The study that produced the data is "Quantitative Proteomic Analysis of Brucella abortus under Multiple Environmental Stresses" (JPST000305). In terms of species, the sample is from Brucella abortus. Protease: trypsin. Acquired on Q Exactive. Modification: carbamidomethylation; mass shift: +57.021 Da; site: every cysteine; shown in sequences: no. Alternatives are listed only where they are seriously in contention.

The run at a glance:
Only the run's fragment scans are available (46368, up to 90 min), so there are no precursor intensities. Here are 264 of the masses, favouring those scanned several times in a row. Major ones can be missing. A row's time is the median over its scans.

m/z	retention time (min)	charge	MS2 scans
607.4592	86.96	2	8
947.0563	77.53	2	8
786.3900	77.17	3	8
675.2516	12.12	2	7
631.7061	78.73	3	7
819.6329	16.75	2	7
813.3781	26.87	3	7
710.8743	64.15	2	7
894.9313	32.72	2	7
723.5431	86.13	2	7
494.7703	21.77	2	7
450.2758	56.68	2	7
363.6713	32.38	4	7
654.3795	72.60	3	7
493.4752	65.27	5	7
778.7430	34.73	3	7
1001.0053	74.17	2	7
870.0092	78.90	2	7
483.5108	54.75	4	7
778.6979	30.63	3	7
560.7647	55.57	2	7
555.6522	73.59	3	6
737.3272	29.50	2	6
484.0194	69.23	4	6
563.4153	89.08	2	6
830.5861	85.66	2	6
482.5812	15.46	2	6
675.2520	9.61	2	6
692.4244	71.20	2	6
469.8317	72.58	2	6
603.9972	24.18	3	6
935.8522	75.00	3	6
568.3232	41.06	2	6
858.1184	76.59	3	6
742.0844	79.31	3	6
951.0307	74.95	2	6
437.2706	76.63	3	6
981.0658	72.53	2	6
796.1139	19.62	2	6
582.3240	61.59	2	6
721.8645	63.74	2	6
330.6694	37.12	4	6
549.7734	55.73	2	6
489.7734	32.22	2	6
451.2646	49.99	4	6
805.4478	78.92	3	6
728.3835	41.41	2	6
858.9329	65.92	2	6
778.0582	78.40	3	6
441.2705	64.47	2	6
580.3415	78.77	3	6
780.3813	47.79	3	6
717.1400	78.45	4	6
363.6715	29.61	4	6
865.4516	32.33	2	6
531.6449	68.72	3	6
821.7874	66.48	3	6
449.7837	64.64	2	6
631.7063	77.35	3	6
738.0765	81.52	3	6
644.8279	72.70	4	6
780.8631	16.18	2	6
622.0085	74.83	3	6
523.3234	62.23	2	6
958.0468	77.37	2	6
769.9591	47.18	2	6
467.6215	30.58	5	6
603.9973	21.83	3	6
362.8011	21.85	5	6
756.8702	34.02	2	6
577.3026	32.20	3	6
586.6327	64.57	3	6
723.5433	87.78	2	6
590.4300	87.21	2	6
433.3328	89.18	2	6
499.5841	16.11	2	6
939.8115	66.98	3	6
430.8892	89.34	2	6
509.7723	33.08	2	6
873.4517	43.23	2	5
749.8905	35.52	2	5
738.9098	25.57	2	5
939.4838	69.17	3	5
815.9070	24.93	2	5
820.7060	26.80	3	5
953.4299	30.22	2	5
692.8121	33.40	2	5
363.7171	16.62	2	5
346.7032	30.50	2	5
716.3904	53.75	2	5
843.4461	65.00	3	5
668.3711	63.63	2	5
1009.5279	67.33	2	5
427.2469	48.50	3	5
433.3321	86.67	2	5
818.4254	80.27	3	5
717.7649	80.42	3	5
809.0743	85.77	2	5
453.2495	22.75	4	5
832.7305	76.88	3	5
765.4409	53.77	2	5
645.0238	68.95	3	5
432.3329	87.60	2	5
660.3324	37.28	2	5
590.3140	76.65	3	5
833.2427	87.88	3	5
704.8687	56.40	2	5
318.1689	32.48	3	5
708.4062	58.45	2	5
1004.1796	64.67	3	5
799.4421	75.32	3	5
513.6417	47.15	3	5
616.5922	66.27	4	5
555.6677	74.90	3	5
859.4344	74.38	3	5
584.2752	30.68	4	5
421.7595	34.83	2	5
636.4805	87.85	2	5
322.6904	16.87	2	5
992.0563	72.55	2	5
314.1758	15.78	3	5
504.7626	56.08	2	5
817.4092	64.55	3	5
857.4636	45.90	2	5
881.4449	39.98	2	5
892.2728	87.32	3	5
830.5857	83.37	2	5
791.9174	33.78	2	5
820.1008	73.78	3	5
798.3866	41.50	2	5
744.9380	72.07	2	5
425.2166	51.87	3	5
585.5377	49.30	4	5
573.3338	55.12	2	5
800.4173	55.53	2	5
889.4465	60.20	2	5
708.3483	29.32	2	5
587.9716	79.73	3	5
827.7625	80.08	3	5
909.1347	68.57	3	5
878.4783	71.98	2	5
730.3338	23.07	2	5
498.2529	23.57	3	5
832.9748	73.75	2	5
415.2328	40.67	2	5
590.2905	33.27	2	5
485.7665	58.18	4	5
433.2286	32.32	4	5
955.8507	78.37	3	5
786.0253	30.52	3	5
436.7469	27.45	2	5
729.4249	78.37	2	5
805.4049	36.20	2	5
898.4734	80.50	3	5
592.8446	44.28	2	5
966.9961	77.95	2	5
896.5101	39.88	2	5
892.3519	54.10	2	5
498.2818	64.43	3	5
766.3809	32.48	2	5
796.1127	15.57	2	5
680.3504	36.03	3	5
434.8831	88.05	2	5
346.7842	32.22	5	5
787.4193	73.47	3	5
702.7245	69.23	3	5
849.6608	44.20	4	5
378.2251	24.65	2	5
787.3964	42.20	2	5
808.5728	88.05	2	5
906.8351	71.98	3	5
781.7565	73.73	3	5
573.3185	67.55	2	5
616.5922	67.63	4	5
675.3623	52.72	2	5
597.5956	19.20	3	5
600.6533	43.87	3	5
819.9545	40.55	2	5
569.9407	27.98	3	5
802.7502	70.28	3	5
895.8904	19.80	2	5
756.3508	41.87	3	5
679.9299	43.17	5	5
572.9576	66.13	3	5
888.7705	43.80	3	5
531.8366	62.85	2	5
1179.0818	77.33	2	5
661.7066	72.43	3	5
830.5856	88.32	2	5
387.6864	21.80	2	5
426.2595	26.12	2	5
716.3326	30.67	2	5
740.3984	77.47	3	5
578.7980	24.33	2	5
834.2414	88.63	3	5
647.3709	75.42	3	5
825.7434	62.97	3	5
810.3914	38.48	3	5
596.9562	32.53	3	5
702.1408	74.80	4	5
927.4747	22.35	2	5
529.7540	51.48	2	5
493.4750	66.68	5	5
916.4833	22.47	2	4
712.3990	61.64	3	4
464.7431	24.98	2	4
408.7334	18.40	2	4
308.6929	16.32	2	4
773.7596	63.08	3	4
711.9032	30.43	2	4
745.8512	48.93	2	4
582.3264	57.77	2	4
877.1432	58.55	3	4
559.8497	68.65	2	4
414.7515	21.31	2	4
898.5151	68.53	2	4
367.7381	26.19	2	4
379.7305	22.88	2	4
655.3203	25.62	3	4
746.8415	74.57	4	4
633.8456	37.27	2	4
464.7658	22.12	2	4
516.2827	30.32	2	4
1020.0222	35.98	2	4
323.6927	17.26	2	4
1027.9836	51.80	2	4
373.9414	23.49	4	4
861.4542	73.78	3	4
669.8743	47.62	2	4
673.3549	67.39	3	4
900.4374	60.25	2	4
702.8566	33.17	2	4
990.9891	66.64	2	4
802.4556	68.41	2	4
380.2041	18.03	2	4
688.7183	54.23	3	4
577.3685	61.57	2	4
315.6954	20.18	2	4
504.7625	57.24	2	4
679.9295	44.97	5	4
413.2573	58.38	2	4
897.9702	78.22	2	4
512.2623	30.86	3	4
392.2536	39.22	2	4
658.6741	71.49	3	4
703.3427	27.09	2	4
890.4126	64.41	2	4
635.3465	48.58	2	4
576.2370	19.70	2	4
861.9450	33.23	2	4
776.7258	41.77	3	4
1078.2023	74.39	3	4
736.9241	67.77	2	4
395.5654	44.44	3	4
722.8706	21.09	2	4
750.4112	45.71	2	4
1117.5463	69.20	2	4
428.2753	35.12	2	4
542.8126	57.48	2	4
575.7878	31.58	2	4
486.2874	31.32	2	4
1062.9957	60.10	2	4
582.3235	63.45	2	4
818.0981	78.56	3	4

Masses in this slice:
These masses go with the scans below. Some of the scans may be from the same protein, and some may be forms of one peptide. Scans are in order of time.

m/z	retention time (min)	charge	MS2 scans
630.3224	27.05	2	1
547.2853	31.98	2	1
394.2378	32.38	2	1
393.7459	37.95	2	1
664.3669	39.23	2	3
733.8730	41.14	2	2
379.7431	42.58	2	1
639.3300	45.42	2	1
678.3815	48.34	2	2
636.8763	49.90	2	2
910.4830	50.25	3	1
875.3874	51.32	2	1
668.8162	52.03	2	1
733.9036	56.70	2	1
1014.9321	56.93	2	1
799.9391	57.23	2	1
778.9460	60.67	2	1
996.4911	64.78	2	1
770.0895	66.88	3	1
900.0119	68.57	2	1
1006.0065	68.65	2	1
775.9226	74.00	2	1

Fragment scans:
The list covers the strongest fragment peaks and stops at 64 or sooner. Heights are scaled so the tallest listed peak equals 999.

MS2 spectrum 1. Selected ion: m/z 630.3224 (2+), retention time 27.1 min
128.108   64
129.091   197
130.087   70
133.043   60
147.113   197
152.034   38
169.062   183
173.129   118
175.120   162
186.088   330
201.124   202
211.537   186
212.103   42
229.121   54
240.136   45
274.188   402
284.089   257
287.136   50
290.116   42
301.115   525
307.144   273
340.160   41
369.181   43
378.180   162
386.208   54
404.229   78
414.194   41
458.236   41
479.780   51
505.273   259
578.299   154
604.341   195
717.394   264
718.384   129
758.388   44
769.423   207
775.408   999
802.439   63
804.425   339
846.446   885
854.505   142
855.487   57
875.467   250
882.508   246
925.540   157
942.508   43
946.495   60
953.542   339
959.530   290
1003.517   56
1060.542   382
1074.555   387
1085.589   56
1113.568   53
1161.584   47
Best candidate: GQDLAGNVTGTAR
Conf.: near certain
Other candidates: none in contention
Source protein: Translocation and assembly module TamB C-terminal domain-containing protein (BruAb1_0049, Q57FW7)
Peak assignments:
128.108   64 = ?
129.091   197 = ?
130.087   70 = ?
133.043   60 = ?
147.113   197 = ?
152.034   38 = ?
169.062   183 = b2-NH3
173.129   118 = internal VT-CO
175.120   162 = y1
186.088   330 = b2
201.124   202 = internal VT
211.537   186 = ?
212.103   42 = ?
229.121   54 = ?
240.136   45 = ?
274.188   402 = ?
284.089   257 = b3-NH3
287.136   50 = ?
290.116   42 = ?
301.115   525 = b3
307.144   273 = ?
340.160   41 = ?
369.181   43 = ?
378.180   162 = ?
386.208   54 = ?
404.229   78 = y4
414.194   41 = b4
458.236   41 = ?
479.780   51 = ?
505.273   259 = y5
578.299   154 = ?
604.341   195 = y6
717.394   264 = ?
718.384   129 = y7
758.388   44 = y8-NH3
769.423   207 = ?
775.408   999 = y8
802.439   63 = ?
804.425   339 = ?
846.446   885 = y9
854.505   142 = ?
855.487   57 = ?
875.467   250 = ?
882.508   246 = ?
925.540   157 = ?
942.508   43 = y10-NH3
946.495   60 = ?
953.542   339 = ?
959.530   290 = y10
1003.517   56 = ?
1060.542   382 = ?
1074.555   387 = y11
1085.589   56 = ?
1113.568   53 = ?
1161.584   47 = ?
Looks chimeric with: VSDRPTLIACK [z=2] - y1 147.113; y2 307.144; y3 378.180; b4 458.236; b7 769.423; b8 882.508; b9 953.542; b10 1113.568

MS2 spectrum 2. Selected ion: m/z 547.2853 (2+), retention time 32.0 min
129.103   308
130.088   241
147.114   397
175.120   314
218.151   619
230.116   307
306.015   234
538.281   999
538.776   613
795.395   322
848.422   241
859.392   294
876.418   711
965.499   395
Best candidate: QGLGALNAEAK with a sodium ion in place of a proton (+21.982 Da) (unlocalised)
Conf.: toss-up
Other candidates: none in contention
Source protein: Translocation and assembly module TamB C-terminal domain-containing protein (BruAb1_0049, Q57FW7), if the peptide is right
Peak assignments:
129.103   308 = y1-H2O
130.088   241 = y1-NH3
147.114   397 = y1
175.120   314 = ?
218.151   619 = y2
230.116   307 = ?
306.015   234 = ?
538.281   999 = parent-H2O^2+
538.776   613 = parent-NH3^2+
795.395   322 = y8
848.422   241 = a9
859.392   294 = b9-NH3
876.418   711 = b9
965.499   395 = y10

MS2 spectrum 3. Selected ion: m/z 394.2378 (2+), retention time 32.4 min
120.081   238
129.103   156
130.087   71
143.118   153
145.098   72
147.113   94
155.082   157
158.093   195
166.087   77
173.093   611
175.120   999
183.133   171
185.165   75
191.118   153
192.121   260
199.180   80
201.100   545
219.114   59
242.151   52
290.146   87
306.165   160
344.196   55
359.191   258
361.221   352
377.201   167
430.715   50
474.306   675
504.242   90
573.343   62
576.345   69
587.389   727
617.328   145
Best candidate: AEIISVR
Conf.: likely
Other candidates: none in contention
Source protein: Aminotransferase, class III (BruAb2_0284, Q579G6), if the peptide is right
Peak assignments:
120.081   238 = ?
129.103   156 = ?
130.087   71 = ?
143.118   153 = ?
145.098   72 = ?
147.113   94 = ?
155.082   157 = ?
158.093   195 = y1-NH3
166.087   77 = ?
173.093   611 = a2
175.120   999 = y1
183.133   171 = ?
185.165   75 = ?
191.118   153 = ?
192.121   260 = ?
199.180   80 = ?
201.100   545 = ?
219.114   59 = ?
242.151   52 = ?
290.146   87 = ?
306.165   160 = ?
344.196   55 = y3-NH3
359.191   258 = ?
361.221   352 = y3
377.201   167 = ?
430.715   50 = ?
474.306   675 = y4
504.242   90 = ?
573.343   62 = ?
576.345   69 = ?
587.389   727 = y5
617.328   145 = ?

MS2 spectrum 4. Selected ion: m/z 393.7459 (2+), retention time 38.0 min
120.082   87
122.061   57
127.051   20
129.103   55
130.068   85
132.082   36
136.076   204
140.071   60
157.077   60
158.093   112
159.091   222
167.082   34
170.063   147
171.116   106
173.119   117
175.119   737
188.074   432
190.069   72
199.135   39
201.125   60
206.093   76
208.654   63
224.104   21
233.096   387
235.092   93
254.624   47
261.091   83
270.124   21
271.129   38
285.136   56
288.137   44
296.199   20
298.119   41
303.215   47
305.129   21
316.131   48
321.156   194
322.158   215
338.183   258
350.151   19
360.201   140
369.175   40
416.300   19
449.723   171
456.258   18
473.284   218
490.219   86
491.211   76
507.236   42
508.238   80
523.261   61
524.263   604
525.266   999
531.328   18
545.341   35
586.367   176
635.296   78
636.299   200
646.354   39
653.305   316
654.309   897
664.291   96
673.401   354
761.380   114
Best candidate: ISILGQR
Conf.: very likely
Other candidates: none in contention
Source protein: Translocation and assembly module TamB C-terminal domain-containing protein (BruAb1_0049, Q57FW7)
Peak assignments:
120.082   87 = ?
122.061   57 = ?
127.051   20 = ?
129.103   55 = ?
130.068   85 = ?
132.082   36 = ?
136.076   204 = ?
140.071   60 = ?
157.077   60 = ?
158.093   112 = y1-NH3
159.091   222 = ?
167.082   34 = ?
170.063   147 = ?
171.116   106 = ?
173.119   117 = ?
175.119   737 = y1
188.074   432 = ?
190.069   72 = ?
199.135   39 = ?
201.125   60 = b2
206.093   76 = ?
208.654   63 = ?
224.104   21 = ?
233.096   387 = ?
235.092   93 = ?
254.624   47 = ?
261.091   83 = ?
270.124   21 = ?
271.129   38 = ?
285.136   56 = ?
288.137   44 = ?
296.199   20 = b3-H2O
298.119   41 = ?
303.215   47 = ?
305.129   21 = ?
316.131   48 = ?
321.156   194 = ?
322.158   215 = ?
338.183   258 = ?
350.151   19 = ?
360.201   140 = y3
369.175   40 = ?
416.300   19 = ?
449.723   171 = ?
456.258   18 = y4-NH3
473.284   218 = y4
490.219   86 = ?
491.211   76 = ?
507.236   42 = ?
508.238   80 = ?
523.261   61 = ?
524.263   604 = ?
525.266   999 = ?
531.328   18 = ?
545.341   35 = ?
586.367   176 = y5
635.296   78 = ?
636.299   200 = ?
646.354   39 = ?
653.305   316 = ?
654.309   897 = ?
664.291   96 = ?
673.401   354 = y6
761.380   114 = ?

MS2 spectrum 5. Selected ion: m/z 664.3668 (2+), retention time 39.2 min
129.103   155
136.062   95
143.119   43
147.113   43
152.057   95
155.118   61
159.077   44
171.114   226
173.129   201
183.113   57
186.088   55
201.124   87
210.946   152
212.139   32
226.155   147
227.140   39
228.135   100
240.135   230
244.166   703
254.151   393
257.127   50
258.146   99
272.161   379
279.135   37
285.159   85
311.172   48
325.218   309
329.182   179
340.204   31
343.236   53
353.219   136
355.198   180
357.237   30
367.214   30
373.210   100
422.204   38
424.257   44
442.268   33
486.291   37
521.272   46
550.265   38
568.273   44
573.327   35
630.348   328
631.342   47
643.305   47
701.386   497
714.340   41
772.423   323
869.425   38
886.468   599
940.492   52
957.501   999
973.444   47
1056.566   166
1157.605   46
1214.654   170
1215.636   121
Best candidate: IGTVANAAGSLEPK
Conf.: near certain
Other candidates: none in contention
Source protein: Translocation and assembly module TamB C-terminal domain-containing protein (BruAb1_0049, Q57FW7)
Peak assignments:
129.103   155 = y1-H2O
136.062   95 = ?
143.119   43 = a2
147.113   43 = y1
152.057   95 = ?
155.118   61 = ?
159.077   44 = internal GT
171.114   226 = b2
173.129   201 = internal TV-CO
183.113   57 = internal TV-H2O
186.088   55 = internal AN
201.124   87 = internal TV
210.946   152 = ?
212.139   32 = ?
226.155   147 = y2-H2O
227.140   39 = y2-NH3
228.135   100 = ?
240.135   230 = internal GTV-H2O
244.166   703 = y2
254.151   393 = b3-H2O
257.127   50 = internal ANA
258.146   99 = internal GTV
272.161   379 = b3
279.135   37 = ?
285.159   85 = internal VAN
311.172   48 = ?
325.218   309 = ?
329.182   179 = internal GTVA
340.204   31 = ?
343.236   53 = ?
353.219   136 = b4-H2O
355.198   180 = y3-H2O
357.237   30 = ?
367.214   30 = ?
373.210   100 = y3
422.204   38 = ?
424.257   44 = b5-H2O
442.268   33 = b5
486.291   37 = y4
521.272   46 = ?
550.265   38 = ?
568.273   44 = ?
573.327   35 = y5
630.348   328 = y6
631.342   47 = ?
643.305   47 = ?
701.386   497 = y7
714.340   41 = ?
772.423   323 = y8
869.425   38 = ?
886.468   599 = y9
940.492   52 = ?
957.501   999 = y10
973.444   47 = ?
1056.566   166 = y11
1157.605   46 = y12
1214.654   170 = y13
1215.636   121 = ?

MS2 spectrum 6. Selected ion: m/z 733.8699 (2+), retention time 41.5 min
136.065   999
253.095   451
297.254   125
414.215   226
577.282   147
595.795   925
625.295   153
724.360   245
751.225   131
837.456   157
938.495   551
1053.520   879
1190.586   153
Best candidate: YLHDTIVSYAER
Conf.: near certain
Other candidates: none in contention
Source protein: Aminotransferase, class III (BruAb2_0284, Q579G6)
Peak assignments:
136.065   999 = ?
253.095   451 = internal HD
297.254   125 = ?
414.215   226 = b3
577.282   147 = ?
595.795   925 = y10^2+
625.295   153 = y5
724.360   245 = y6
751.225   131 = ?
837.456   157 = y7
938.495   551 = y8
1053.520   879 = y9
1190.586   153 = y10

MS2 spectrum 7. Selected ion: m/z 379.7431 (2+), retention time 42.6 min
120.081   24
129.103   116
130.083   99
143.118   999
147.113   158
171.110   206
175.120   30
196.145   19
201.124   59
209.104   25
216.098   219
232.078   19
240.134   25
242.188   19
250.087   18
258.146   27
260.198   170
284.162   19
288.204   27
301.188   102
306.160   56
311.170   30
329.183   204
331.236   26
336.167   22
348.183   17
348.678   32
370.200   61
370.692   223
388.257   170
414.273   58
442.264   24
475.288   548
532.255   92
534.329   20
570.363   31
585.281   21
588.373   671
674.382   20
Best candidate: GLLSGALK
Conf.: near certain
Other candidates: none in contention
Source protein: Translocation and assembly module TamB C-terminal domain-containing protein (BruAb1_0049, Q57FW7)
Peak assignments:
120.081   24 = ?
129.103   116 = y1-H2O
130.083   99 = ?
143.118   999 = a2
147.113   158 = y1
171.110   206 = b2
175.120   30 = ?
196.145   19 = ?
201.124   59 = internal LS
209.104   25 = ?
216.098   219 = internal SGA
232.078   19 = ?
240.134   25 = internal LSG-H2O
242.188   19 = y2-H2O
250.087   18 = ?
258.146   27 = internal LSG
260.198   170 = y2
284.162   19 = ?
288.204   27 = ?
301.188   102 = ?
306.160   56 = ?
311.170   30 = ?
329.183   204 = internal LSGA
331.236   26 = y3
336.167   22 = ?
348.183   17 = ?
348.678   32 = ?
370.200   61 = ?
370.692   223 = ?
388.257   170 = y4
414.273   58 = ?
442.264   24 = ?
475.288   548 = y5
532.255   92 = ?
534.329   20 = ?
570.363   31 = y6-H2O
585.281   21 = ?
588.373   671 = y6
674.382   20 = ?

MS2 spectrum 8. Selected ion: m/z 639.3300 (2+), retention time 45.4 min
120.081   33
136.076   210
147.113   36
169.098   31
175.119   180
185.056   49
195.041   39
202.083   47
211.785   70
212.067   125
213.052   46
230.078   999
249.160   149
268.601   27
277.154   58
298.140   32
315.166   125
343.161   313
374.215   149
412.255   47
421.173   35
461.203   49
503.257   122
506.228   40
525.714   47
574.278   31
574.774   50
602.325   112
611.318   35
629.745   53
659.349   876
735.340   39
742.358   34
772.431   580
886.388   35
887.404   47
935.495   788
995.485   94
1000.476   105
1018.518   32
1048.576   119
Best candidate: DNIYLGVEAGAR
Conf.: near certain
Other candidates: none in contention
Source protein: Translocation and assembly module TamB C-terminal domain-containing protein (BruAb1_0049, Q57FW7)
Peak assignments:
120.081   33 = ?
136.076   210 = imm. Y
147.113   36 = ?
169.098   31 = ?
175.119   180 = y1
185.056   49 = ?
195.041   39 = ?
202.083   47 = a2
211.785   70 = ?
212.067   125 = b2-H2O
213.052   46 = b2-NH3
230.078   999 = b2
249.160   149 = internal IY-CO
268.601   27 = ?
277.154   58 = internal IY
298.140   32 = ?
315.166   125 = a3
343.161   313 = b3
374.215   149 = y4
412.255   47 = ?
421.173   35 = ?
461.203   49 = ?
503.257   122 = y5
506.228   40 = b4
525.714   47 = ?
574.278   31 = ?
574.774   50 = ?
602.325   112 = y6
611.318   35 = ?
629.745   53 = ?
659.349   876 = y7
735.340   39 = ?
742.358   34 = ?
772.431   580 = y8
886.388   35 = ?
887.404   47 = ?
935.495   788 = y9
995.485   94 = ?
1000.476   105 = ?
1018.518   32 = ?
1048.576   119 = y10

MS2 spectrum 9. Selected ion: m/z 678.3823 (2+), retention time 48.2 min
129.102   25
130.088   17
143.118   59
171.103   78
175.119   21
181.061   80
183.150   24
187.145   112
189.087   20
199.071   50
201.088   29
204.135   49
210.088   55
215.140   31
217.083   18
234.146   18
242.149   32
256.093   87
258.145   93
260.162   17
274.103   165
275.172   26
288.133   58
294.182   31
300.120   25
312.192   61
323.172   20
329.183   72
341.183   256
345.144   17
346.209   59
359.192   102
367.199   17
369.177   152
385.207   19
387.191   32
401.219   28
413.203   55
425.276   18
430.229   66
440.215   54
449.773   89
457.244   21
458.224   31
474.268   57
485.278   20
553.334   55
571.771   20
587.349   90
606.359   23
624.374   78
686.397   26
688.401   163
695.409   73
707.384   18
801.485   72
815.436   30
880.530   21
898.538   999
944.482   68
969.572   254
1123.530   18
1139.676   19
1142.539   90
Best candidate: ESGLAPLTLQAAGK
Conf.: near certain
Other candidates: none in contention
Source protein: Translocation and assembly module TamB C-terminal domain-containing protein (BruAb1_0049, Q57FW7)
Peak assignments:
129.102   25 = y1-H2O
130.088   17 = y1-NH3
143.118   59 = ?
171.103   78 = ?
175.119   21 = ?
181.061   80 = ?
183.150   24 = ?
187.145   112 = internal LT-CO
189.087   20 = a2
199.071   50 = b2-H2O
201.088   29 = ?
204.135   49 = y2
210.088   55 = ?
215.140   31 = internal LT
217.083   18 = b2
234.146   18 = ?
242.149   32 = internal LQ
256.093   87 = b3-H2O
258.145   93 = y3-NH3
260.162   17 = ?
274.103   165 = b3
275.172   26 = y3
288.133   58 = ?
294.182   31 = internal PLT-H2O
300.120   25 = ?
312.192   61 = internal PLT
323.172   20 = ?
329.183   72 = y4-NH3
341.183   256 = ?
345.144   17 = ?
346.209   59 = y4
359.192   102 = a4
367.199   17 = ?
369.177   152 = b4-H2O
385.207   19 = ?
387.191   32 = b4
401.219   28 = ?
413.203   55 = ?
425.276   18 = internal PLTL
430.229   66 = a5
440.215   54 = b5-H2O
449.773   89 = y9^2+
457.244   21 = y5-NH3
458.224   31 = b5
474.268   57 = y5
485.278   20 = ?
553.334   55 = internal PLTLQ
571.771   20 = ?
587.349   90 = y6
606.359   23 = ?
624.374   78 = internal PLTLQA
686.397   26 = ?
688.401   163 = y7
695.409   73 = ?
707.384   18 = ?
801.485   72 = y8
815.436   30 = ?
880.530   21 = y9-H2O
898.538   999 = y9
944.482   68 = ?
969.572   254 = y10
1123.530   18 = ?
1139.676   19 = y12
1142.539   90 = ?

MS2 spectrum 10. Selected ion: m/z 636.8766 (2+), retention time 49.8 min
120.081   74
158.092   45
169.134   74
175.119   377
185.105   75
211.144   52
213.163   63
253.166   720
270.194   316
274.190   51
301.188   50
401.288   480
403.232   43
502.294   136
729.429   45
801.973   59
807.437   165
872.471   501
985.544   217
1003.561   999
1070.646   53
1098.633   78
Best candidate: IRPVGSFDLIR
Conf.: near certain
Other candidates: none in contention
Source protein: Translocation and assembly module TamB C-terminal domain-containing protein (BruAb1_0049, Q57FW7)
Peak assignments:
120.081   74 = imm. F
158.092   45 = y1-NH3
169.134   74 = ?
175.119   377 = y1
185.105   75 = ?
211.144   52 = ?
213.163   63 = ?
253.166   720 = b2-NH3
270.194   316 = b2
274.190   51 = ?
301.188   50 = ?
401.288   480 = y3
403.232   43 = ?
502.294   136 = ?
729.429   45 = ?
801.973   59 = ?
807.437   165 = y7
872.471   501 = b8
985.544   217 = b9
1003.561   999 = y9
1070.646   53 = ?
1098.633   78 = b10

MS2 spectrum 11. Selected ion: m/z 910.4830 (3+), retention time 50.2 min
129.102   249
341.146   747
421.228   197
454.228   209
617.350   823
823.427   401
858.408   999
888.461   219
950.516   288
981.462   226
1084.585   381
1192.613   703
Best candidate: IDVDKAEITVPENLGGGAAYVPVHHK
Conf.: toss-up
Other candidates: none in contention
Source protein: Translocation and assembly module TamB C-terminal domain-containing protein (BruAb1_0049, Q57FW7), if the peptide is right
Peak assignments:
129.102   249 = y1-H2O
341.146   747 = internal PEN
421.228   197 = y3
454.228   209 = internal PENL
617.350   823 = y5
823.427   401 = y16^2+
858.408   999 = ?
888.461   219 = ?
950.516   288 = y8
981.462   226 = ?
1084.585   381 = b10
1192.613   703 = y12

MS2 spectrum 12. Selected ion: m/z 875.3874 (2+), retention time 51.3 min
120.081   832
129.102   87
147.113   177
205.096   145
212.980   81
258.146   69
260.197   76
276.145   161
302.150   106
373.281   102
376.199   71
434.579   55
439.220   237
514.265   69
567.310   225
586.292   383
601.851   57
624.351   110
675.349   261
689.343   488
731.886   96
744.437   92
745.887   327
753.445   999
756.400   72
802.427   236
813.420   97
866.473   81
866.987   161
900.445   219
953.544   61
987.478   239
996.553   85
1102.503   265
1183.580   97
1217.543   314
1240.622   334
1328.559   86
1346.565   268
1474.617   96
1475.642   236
Best candidate: GAFGAEDDSSGGIFYEK
Conf.: near certain
Other candidates: none in contention
Source protein: Translocation and assembly module TamB C-terminal domain-containing protein (BruAb1_0049, Q57FW7)
Peak assignments:
120.081   832 = imm. F
129.102   87 = y1-H2O
147.113   177 = y1
205.096   145 = internal FG
212.980   81 = ?
258.146   69 = y2-H2O
260.197   76 = ?
276.145   161 = ?
302.150   106 = ?
373.281   102 = ?
376.199   71 = ?
434.579   55 = ?
439.220   237 = y3
514.265   69 = ?
567.310   225 = ?
586.292   383 = y4
601.851   57 = ?
624.351   110 = ?
675.349   261 = ?
689.343   488 = ?
731.886   96 = ?
744.437   92 = ?
745.887   327 = ?
753.445   999 = ?
756.400   72 = y6
802.427   236 = ?
813.420   97 = y7
866.473   81 = ?
866.987   161 = ?
900.445   219 = y8
953.544   61 = ?
987.478   239 = y9
996.553   85 = ?
1102.503   265 = y10
1183.580   97 = ?
1217.543   314 = y11
1240.622   334 = ?
1328.559   86 = y12-H2O
1346.565   268 = y12
1474.617   96 = b15
1475.642   236 = ?
Looks chimeric with: EDIRPSVEGSIGHLLK [z=2] - y2 260.197; y3 373.281; b4 514.265; y9 953.544; b12 1240.622

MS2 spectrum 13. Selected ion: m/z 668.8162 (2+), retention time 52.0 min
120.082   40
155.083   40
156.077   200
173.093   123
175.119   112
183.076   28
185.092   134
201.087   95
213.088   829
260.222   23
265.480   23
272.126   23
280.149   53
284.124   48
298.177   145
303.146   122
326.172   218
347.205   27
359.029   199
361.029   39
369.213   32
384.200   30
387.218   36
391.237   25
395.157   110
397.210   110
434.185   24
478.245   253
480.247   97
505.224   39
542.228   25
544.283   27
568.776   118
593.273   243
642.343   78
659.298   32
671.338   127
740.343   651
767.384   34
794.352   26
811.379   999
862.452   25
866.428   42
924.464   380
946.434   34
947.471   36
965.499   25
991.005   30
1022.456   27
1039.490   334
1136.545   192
Best candidate: EAPDIAFDMTAR
Conf.: near certain
Other candidates: none in contention
Source protein: Translocation and assembly module TamB C-terminal domain-containing protein (BruAb1_0049, Q57FW7)
Peak assignments:
120.082   40 = imm. F
155.083   40 = ?
156.077   200 = ?
173.093   123 = a2
175.119   112 = y1
183.076   28 = b2-H2O
185.092   134 = internal PD-CO
201.087   95 = b2
213.088   829 = internal PD
260.222   23 = ?
265.480   23 = ?
272.126   23 = ?
280.149   53 = ?
284.124   48 = internal APD
298.177   145 = ?
303.146   122 = ?
326.172   218 = internal PDI
347.205   27 = y3
359.029   199 = ?
361.029   39 = ?
369.213   32 = ?
384.200   30 = ?
387.218   36 = ?
391.237   25 = ?
395.157   110 = b4-H2O
397.210   110 = internal APDI
434.185   24 = ?
478.245   253 = y4
480.247   97 = ?
505.224   39 = ?
542.228   25 = ?
544.283   27 = ?
568.776   118 = y10^2+
593.273   243 = y5
642.343   78 = ?
659.298   32 = ?
671.338   127 = ?
740.343   651 = y6
767.384   34 = ?
794.352   26 = y7-NH3
811.379   999 = y7
862.452   25 = ?
866.428   42 = ?
924.464   380 = y8
946.434   34 = ?
947.471   36 = ?
965.499   25 = ?
991.005   30 = ?
1022.456   27 = y9-NH3
1039.490   334 = y9
1136.545   192 = y10

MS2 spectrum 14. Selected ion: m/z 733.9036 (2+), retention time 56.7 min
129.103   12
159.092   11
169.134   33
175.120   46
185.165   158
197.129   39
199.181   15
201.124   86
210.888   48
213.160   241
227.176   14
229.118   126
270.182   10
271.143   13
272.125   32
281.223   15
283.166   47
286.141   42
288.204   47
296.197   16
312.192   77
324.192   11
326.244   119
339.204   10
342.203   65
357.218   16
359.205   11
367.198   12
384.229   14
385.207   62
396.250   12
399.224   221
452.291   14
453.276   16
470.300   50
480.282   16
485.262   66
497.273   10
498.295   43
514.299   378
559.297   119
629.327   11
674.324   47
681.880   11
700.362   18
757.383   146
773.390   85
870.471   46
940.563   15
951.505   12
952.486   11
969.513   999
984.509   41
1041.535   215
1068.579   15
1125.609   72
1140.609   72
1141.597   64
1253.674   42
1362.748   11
Best candidate: DLLGVPVVDGNAAAR
Conf.: near certain
Other candidates: none in contention
Source protein: Translocation and assembly module TamB C-terminal domain-containing protein (BruAb1_0049, Q57FW7)
Peak assignments:
129.103   12 = ?
159.092   11 = ?
169.134   33 = internal VP-CO
175.120   46 = y1
185.165   158 = ?
197.129   39 = internal VP
199.181   15 = internal LL-CO
201.124   86 = a2
210.888   48 = ?
213.160   241 = ?
227.176   14 = internal LL
229.118   126 = b2
270.182   10 = internal LGV
271.143   13 = ?
272.125   32 = internal VDG
281.223   15 = ?
283.166   47 = ?
286.141   42 = ?
288.204   47 = ?
296.197   16 = internal VPV
312.192   77 = ?
324.192   11 = b3-H2O
326.244   119 = ?
339.204   10 = ?
342.203   65 = b3
357.218   16 = ?
359.205   11 = ?
367.198   12 = ?
384.229   14 = ?
385.207   62 = ?
396.250   12 = ?
399.224   221 = b4
452.291   14 = ?
453.276   16 = ?
470.300   50 = a5
480.282   16 = b5-H2O
485.262   66 = y10^2+
497.273   10 = ?
498.295   43 = b5
514.299   378 = ?
559.297   119 = y6
629.327   11 = ?
674.324   47 = y7
681.880   11 = ?
700.362   18 = ?
757.383   146 = ?
773.390   85 = y8
870.471   46 = ?
940.563   15 = ?
951.505   12 = y10-H2O
952.486   11 = y10-NH3
969.513   999 = y10
984.509   41 = ?
1041.535   215 = ?
1068.579   15 = y11
1125.609   72 = y12
1140.609   72 = ?
1141.597   64 = ?
1253.674   42 = ?
1362.748   11 = ?
Looks chimeric with: VILVGNLGADPEIR [z=2] - b2 213.160; y2 288.204; b3 326.244; y4 514.299; y5 629.327; y6 700.362; y7 757.383; y8 870.471; y9 984.509; y10 1041.535; y11 1140.609

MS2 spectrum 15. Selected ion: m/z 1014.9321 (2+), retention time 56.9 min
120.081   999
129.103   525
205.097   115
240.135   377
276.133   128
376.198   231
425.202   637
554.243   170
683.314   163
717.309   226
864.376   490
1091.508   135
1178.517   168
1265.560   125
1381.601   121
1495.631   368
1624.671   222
Best candidate: GAFGAEDDSSGGIFYEKDY picked at isotope +1
Conf.: near certain
Other candidates: none in contention
Source protein: Translocation and assembly module TamB C-terminal domain-containing protein (BruAb1_0049, Q57FW7)
Peak assignments:
120.081   999 = imm. F
129.103   525 = ?
205.097   115 = internal FG
240.135   377 = ?
276.133   128 = b3
376.198   231 = ?
425.202   637 = y3
554.243   170 = y4
683.314   163 = ?
717.309   226 = y5
864.376   490 = y6
1091.508   135 = y9
1178.517   168 = y10
1265.560   125 = y11
1381.601   121 = ?
1495.631   368 = y13
1624.671   222 = y14

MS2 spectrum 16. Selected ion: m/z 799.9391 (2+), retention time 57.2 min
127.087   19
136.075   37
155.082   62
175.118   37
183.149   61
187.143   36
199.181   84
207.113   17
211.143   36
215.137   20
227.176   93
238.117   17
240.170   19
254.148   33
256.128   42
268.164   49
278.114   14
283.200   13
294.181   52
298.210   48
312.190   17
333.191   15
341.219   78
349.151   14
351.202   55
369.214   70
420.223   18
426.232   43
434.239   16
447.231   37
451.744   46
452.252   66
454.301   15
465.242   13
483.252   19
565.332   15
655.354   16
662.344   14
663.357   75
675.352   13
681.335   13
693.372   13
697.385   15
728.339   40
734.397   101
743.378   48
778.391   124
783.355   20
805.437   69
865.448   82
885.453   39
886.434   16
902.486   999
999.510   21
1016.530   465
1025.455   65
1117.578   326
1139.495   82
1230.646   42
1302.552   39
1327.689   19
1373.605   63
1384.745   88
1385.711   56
Best candidate: ITGPLTNPAANFNLR
Conf.: near certain
Other candidates: none in contention
Source protein: Translocation and assembly module TamB C-terminal domain-containing protein (BruAb1_0049, Q57FW7)
Peak assignments:
127.087   19 = internal GP-CO
136.075   37 = ?
155.082   62 = internal GP
175.118   37 = y1
183.149   61 = internal PL-CO
187.143   36 = a2
199.181   84 = ?
207.113   17 = ?
211.143   36 = internal PL
215.137   20 = b2
227.176   93 = ?
238.117   17 = internal TGP-H2O
240.170   19 = ?
254.148   33 = b3-H2O
256.128   42 = internal TGP
268.164   49 = internal GPL
278.114   14 = ?
283.200   13 = ?
294.181   52 = internal PLT-H2O
298.210   48 = ?
312.190   17 = internal PLT
333.191   15 = ?
341.219   78 = a4
349.151   14 = ?
351.202   55 = b4-H2O
369.214   70 = b4
420.223   18 = ?
426.232   43 = internal PLTN
434.239   16 = ?
447.231   37 = ?
451.744   46 = y8^2+
452.252   66 = ?
454.301   15 = ?
465.242   13 = ?
483.252   19 = ?
565.332   15 = b6-H2O
655.354   16 = y12-H2O^2+
662.344   14 = ?
663.357   75 = y5
675.352   13 = ?
681.335   13 = ?
693.372   13 = ?
697.385   15 = b7
728.339   40 = ?
734.397   101 = y6
743.378   48 = ?
778.391   124 = ?
783.355   20 = ?
805.437   69 = y7
865.448   82 = ?
885.453   39 = y8-NH3
886.434   16 = ?
902.486   999 = y8
999.510   21 = y9-NH3
1016.530   465 = y9
1025.455   65 = ?
1117.578   326 = y10
1139.495   82 = ?
1230.646   42 = y11
1302.552   39 = ?
1327.689   19 = y12
1373.605   63 = ?
1384.745   88 = y13
1385.711   56 = ?
Looks chimeric with: LLAYNCSPSFNWK [z=2] - b2 227.176; b3 298.210; y2 333.191; y5 681.335; y6 778.391; y8 1025.455; y9 1139.495; y10 1302.552

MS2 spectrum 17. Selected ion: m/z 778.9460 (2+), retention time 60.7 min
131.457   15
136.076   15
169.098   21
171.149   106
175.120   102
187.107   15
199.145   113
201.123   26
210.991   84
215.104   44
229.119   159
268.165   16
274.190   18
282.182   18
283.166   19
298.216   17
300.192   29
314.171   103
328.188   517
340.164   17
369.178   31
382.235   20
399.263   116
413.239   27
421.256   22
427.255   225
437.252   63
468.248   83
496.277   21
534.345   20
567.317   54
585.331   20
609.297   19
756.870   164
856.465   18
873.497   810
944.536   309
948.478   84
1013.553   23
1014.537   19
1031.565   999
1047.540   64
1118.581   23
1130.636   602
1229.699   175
Best candidate: LDVVVSAPNQIFVR
Conf.: near certain
Other candidates: none in contention
Source protein: Translocation and assembly module TamB C-terminal domain-containing protein (BruAb1_0049, Q57FW7)
Peak assignments:
131.457   15 = ?
136.076   15 = ?
169.098   21 = internal AP
171.149   106 = internal VV-CO
175.120   102 = y1
187.107   15 = internal VS
199.145   113 = internal VV
201.123   26 = a2
210.991   84 = ?
215.104   44 = internal DV
229.119   159 = b2
268.165   16 = ?
274.190   18 = y2
282.182   18 = ?
283.166   19 = ?
298.216   17 = internal VVV
300.192   29 = a3
314.171   103 = internal DVV
328.188   517 = b3
340.164   17 = internal PNQ
369.178   31 = ?
382.235   20 = ?
399.263   116 = a4
413.239   27 = internal DVVV
421.256   22 = y3
427.255   225 = b4
437.252   63 = y7^2+
468.248   83 = ?
496.277   21 = ?
534.345   20 = y4
567.317   54 = ?
585.331   20 = ?
609.297   19 = ?
756.870   164 = ?
856.465   18 = y7-NH3
873.497   810 = y7
944.536   309 = y8
948.478   84 = ?
1013.553   23 = y9-H2O
1014.537   19 = y9-NH3
1031.565   999 = y9
1047.540   64 = ?
1118.581   23 = ?
1130.636   602 = y10
1229.699   175 = y11

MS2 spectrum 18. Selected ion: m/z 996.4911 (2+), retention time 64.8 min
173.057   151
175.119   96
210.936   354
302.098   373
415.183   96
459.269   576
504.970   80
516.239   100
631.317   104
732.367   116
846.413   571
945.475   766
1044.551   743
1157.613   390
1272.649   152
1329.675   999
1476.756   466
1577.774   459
Best candidate: GDEITFGDIVVNTGDGQVR
Conf.: near certain
Other candidates: none in contention
Source protein: Translocation and assembly module TamB C-terminal domain-containing protein (BruAb1_0049, Q57FW7)
Peak assignments:
173.057   151 = b2
175.119   96 = y1
210.936   354 = ?
302.098   373 = b3
415.183   96 = b4
459.269   576 = y4
504.970   80 = ?
516.239   100 = b5
631.317   104 = y6
732.367   116 = y7
846.413   571 = y8
945.475   766 = y9
1044.551   743 = y10
1157.613   390 = y11
1272.649   152 = y12
1329.675   999 = y13
1476.756   466 = y14
1577.774   459 = y15

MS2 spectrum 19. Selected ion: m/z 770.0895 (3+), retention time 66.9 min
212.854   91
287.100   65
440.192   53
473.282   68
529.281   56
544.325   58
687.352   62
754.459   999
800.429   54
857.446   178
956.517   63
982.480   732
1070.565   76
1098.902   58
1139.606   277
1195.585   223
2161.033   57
Best candidate: IPFSGQGLGVNVN[Deamidated]GNVPLALANR
Conf.: likely
Other candidates: IPFSGQGLGVNVNGN[Deamidated]VPLALANR - long shot
Source protein: Translocation and assembly module TamB C-terminal domain-containing protein (BruAb1_0049, Q57FW7)
Peak assignments under the best match:
212.854   91 = ?
287.100   65 = internal N[Deamidated]GN
440.192   53 = ?
473.282   68 = y4
529.281   56 = ?
544.325   58 = y5
687.352   62 = b7
754.459   999 = y7
800.429   54 = b8
857.446   178 = b9
956.517   63 = b10
982.480   732 = ?
1070.565   76 = b11
1098.902   58 = ?
1139.606   277 = y11
1195.585   223 = ?
2161.033   57 = ?

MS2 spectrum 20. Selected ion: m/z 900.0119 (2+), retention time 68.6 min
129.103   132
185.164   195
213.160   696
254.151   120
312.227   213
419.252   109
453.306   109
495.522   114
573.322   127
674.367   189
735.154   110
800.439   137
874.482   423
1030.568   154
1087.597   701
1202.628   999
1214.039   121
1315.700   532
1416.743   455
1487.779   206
Best candidate: LVVATIDGGVSITGPLMR
Conf.: near certain
Other candidates: none in contention
Source protein: Translocation and assembly module TamB C-terminal domain-containing protein (BruAb1_0049, Q57FW7)
Peak assignments:
129.103   132 = ?
185.164   195 = a2
213.160   696 = b2
254.151   120 = ?
312.227   213 = b3
419.252   109 = ?
453.306   109 = ?
495.522   114 = ?
573.322   127 = y5
674.367   189 = y6
735.154   110 = ?
800.439   137 = ?
874.482   423 = y8
1030.568   154 = y10
1087.597   701 = y11
1202.628   999 = y12
1214.039   121 = ?
1315.700   532 = y13
1416.743   455 = y14
1487.779   206 = y15

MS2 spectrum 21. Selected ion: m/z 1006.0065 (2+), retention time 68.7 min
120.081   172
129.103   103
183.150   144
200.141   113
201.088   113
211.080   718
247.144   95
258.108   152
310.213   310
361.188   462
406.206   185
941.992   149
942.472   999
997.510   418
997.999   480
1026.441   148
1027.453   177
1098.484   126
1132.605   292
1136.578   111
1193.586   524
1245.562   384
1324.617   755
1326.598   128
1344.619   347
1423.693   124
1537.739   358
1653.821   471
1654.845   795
Best candidate: FVNINVMGSMEGETITLR
Conf.: very likely
Other candidates: none in contention
Source protein: Translocation and assembly module TamB C-terminal domain-containing protein (BruAb1_0049, Q57FW7)
Peak assignments:
120.081   172 = imm. F
129.103   103 = ?
183.150   144 = ?
200.141   113 = ?
201.088   113 = ?
211.080   718 = ?
247.144   95 = b2
258.108   152 = ?
310.213   310 = ?
361.188   462 = b3
406.206   185 = ?
941.992   149 = ?
942.472   999 = ?
997.510   418 = ?
997.999   480 = ?
1026.441   148 = ?
1027.453   177 = ?
1098.484   126 = ?
1132.605   292 = ?
1136.578   111 = y10
1193.586   524 = y11
1245.562   384 = ?
1324.617   755 = y12
1326.598   128 = ?
1344.619   347 = ?
1423.693   124 = y13
1537.739   358 = y14
1653.821   471 = ?
1654.845   795 = ?

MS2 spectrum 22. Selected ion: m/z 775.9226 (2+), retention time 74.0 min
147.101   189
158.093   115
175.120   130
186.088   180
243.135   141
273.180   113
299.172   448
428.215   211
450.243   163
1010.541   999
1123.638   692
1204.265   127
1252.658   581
Best candidate: NALEIGNYLIAGFR
Conf.: very likely
Other candidates: none in contention
Source protein: Aminotransferase, class III (BruAb2_0284, Q579G6)
Peak assignments:
147.101   189 = ?
158.093   115 = a2
175.120   130 = y1
186.088   180 = b2
243.135   141 = internal LE
273.180   113 = ?
299.172   448 = b3
428.215   211 = b4
450.243   163 = y4
1010.541   999 = y9
1123.638   692 = y10
1204.265   127 = ?
1252.658   581 = y11

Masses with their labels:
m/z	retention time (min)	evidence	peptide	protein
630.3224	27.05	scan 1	GQDLAGNVTGTAR	Translocation and assembly module TamB C-terminal domain-containing protein (Q57FW7)
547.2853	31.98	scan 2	QGLGALNAEAK, carrying a sodium ion in place of a proton (+21.982 Da) at an undetermined site (only a guess)	Translocation and assembly module TamB C-terminal domain-containing protein (Q57FW7), if the peptide is right
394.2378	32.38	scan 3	AEIISVR (uncertain)	Aminotransferase, class III (Q579G6), if the peptide is right
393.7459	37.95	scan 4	ISILGQR	Translocation and assembly module TamB C-terminal domain-containing protein (Q57FW7)
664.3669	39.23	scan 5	IGTVANAAGSLEPK	Translocation and assembly module TamB C-terminal domain-containing protein (Q57FW7)
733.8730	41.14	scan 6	YLHDTIVSYAER	Aminotransferase, class III (Q579G6)
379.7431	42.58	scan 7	GLLSGALK	Translocation and assembly module TamB C-terminal domain-containing protein (Q57FW7)
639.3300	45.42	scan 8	DNIYLGVEAGAR	Translocation and assembly module TamB C-terminal domain-containing protein (Q57FW7)
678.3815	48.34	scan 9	ESGLAPLTLQAAGK	Translocation and assembly module TamB C-terminal domain-containing protein (Q57FW7)
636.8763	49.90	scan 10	IRPVGSFDLIR	Translocation and assembly module TamB C-terminal domain-containing protein (Q57FW7)
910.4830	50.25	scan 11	IDVDKAEITVPENLGGGAAYVPVHHK (uncertain)	Translocation and assembly module TamB C-terminal domain-containing protein (Q57FW7), if the peptide is right
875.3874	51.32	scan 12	GAFGAEDDSSGGIFYEK	Translocation and assembly module TamB C-terminal domain-containing protein (Q57FW7)
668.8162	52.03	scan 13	EAPDIAFDMTAR	Translocation and assembly module TamB C-terminal domain-containing protein (Q57FW7)
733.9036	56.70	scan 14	DLLGVPVVDGNAAAR	Translocation and assembly module TamB C-terminal domain-containing protein (Q57FW7)
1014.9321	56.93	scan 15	GAFGAEDDSSGGIFYEKDY picked at isotope +1	Translocation and assembly module TamB C-terminal domain-containing protein (Q57FW7)
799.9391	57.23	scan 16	ITGPLTNPAANFNLR	Translocation and assembly module TamB C-terminal domain-containing protein (Q57FW7)
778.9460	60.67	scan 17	LDVVVSAPNQIFVR	Translocation and assembly module TamB C-terminal domain-containing protein (Q57FW7)
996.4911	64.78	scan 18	GDEITFGDIVVNTGDGQVR	Translocation and assembly module TamB C-terminal domain-containing protein (Q57FW7)
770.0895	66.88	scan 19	IPFSGQGLGVNVN[Deamidated]GNVPLALANR (uncertain)	Translocation and assembly module TamB C-terminal domain-containing protein (Q57FW7)
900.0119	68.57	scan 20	LVVATIDGGVSITGPLMR	Translocation and assembly module TamB C-terminal domain-containing protein (Q57FW7)
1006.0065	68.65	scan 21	FVNINVMGSMEGETITLR	Translocation and assembly module TamB C-terminal domain-containing protein (Q57FW7)
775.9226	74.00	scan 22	NALEIGNYLIAGFR	Aminotransferase, class III (Q579G6)

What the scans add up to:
- Scans 1, 4, 5, 7, 8, 9, 10, 12, 13, 14, 15, 16, 17, 18, 19, 20 and 21: 17 peptides of Translocation and assembly module TamB C-terminal domain-containing protein (BruAb1_0049, Q57FW7). These scans cover residues 742-749, 812-826, 859-872, 904-922, 969-980, 1059-1086, 1097-1110, 1137-1159, 1207-1224, 1268-1285, 1352-1365, 1386-1396, 1399-1405, 1531-1542 and 1561-1579 of its 1579 residues. Scans 2 and 11 may belong here too.
- Scans 6 and 22: 2 peptides of Aminotransferase, class III (BruAb2_0284, Q579G6). These scans cover residues 670-681 and 920-933 of its 1023 residues. Scan 3 may belong here too.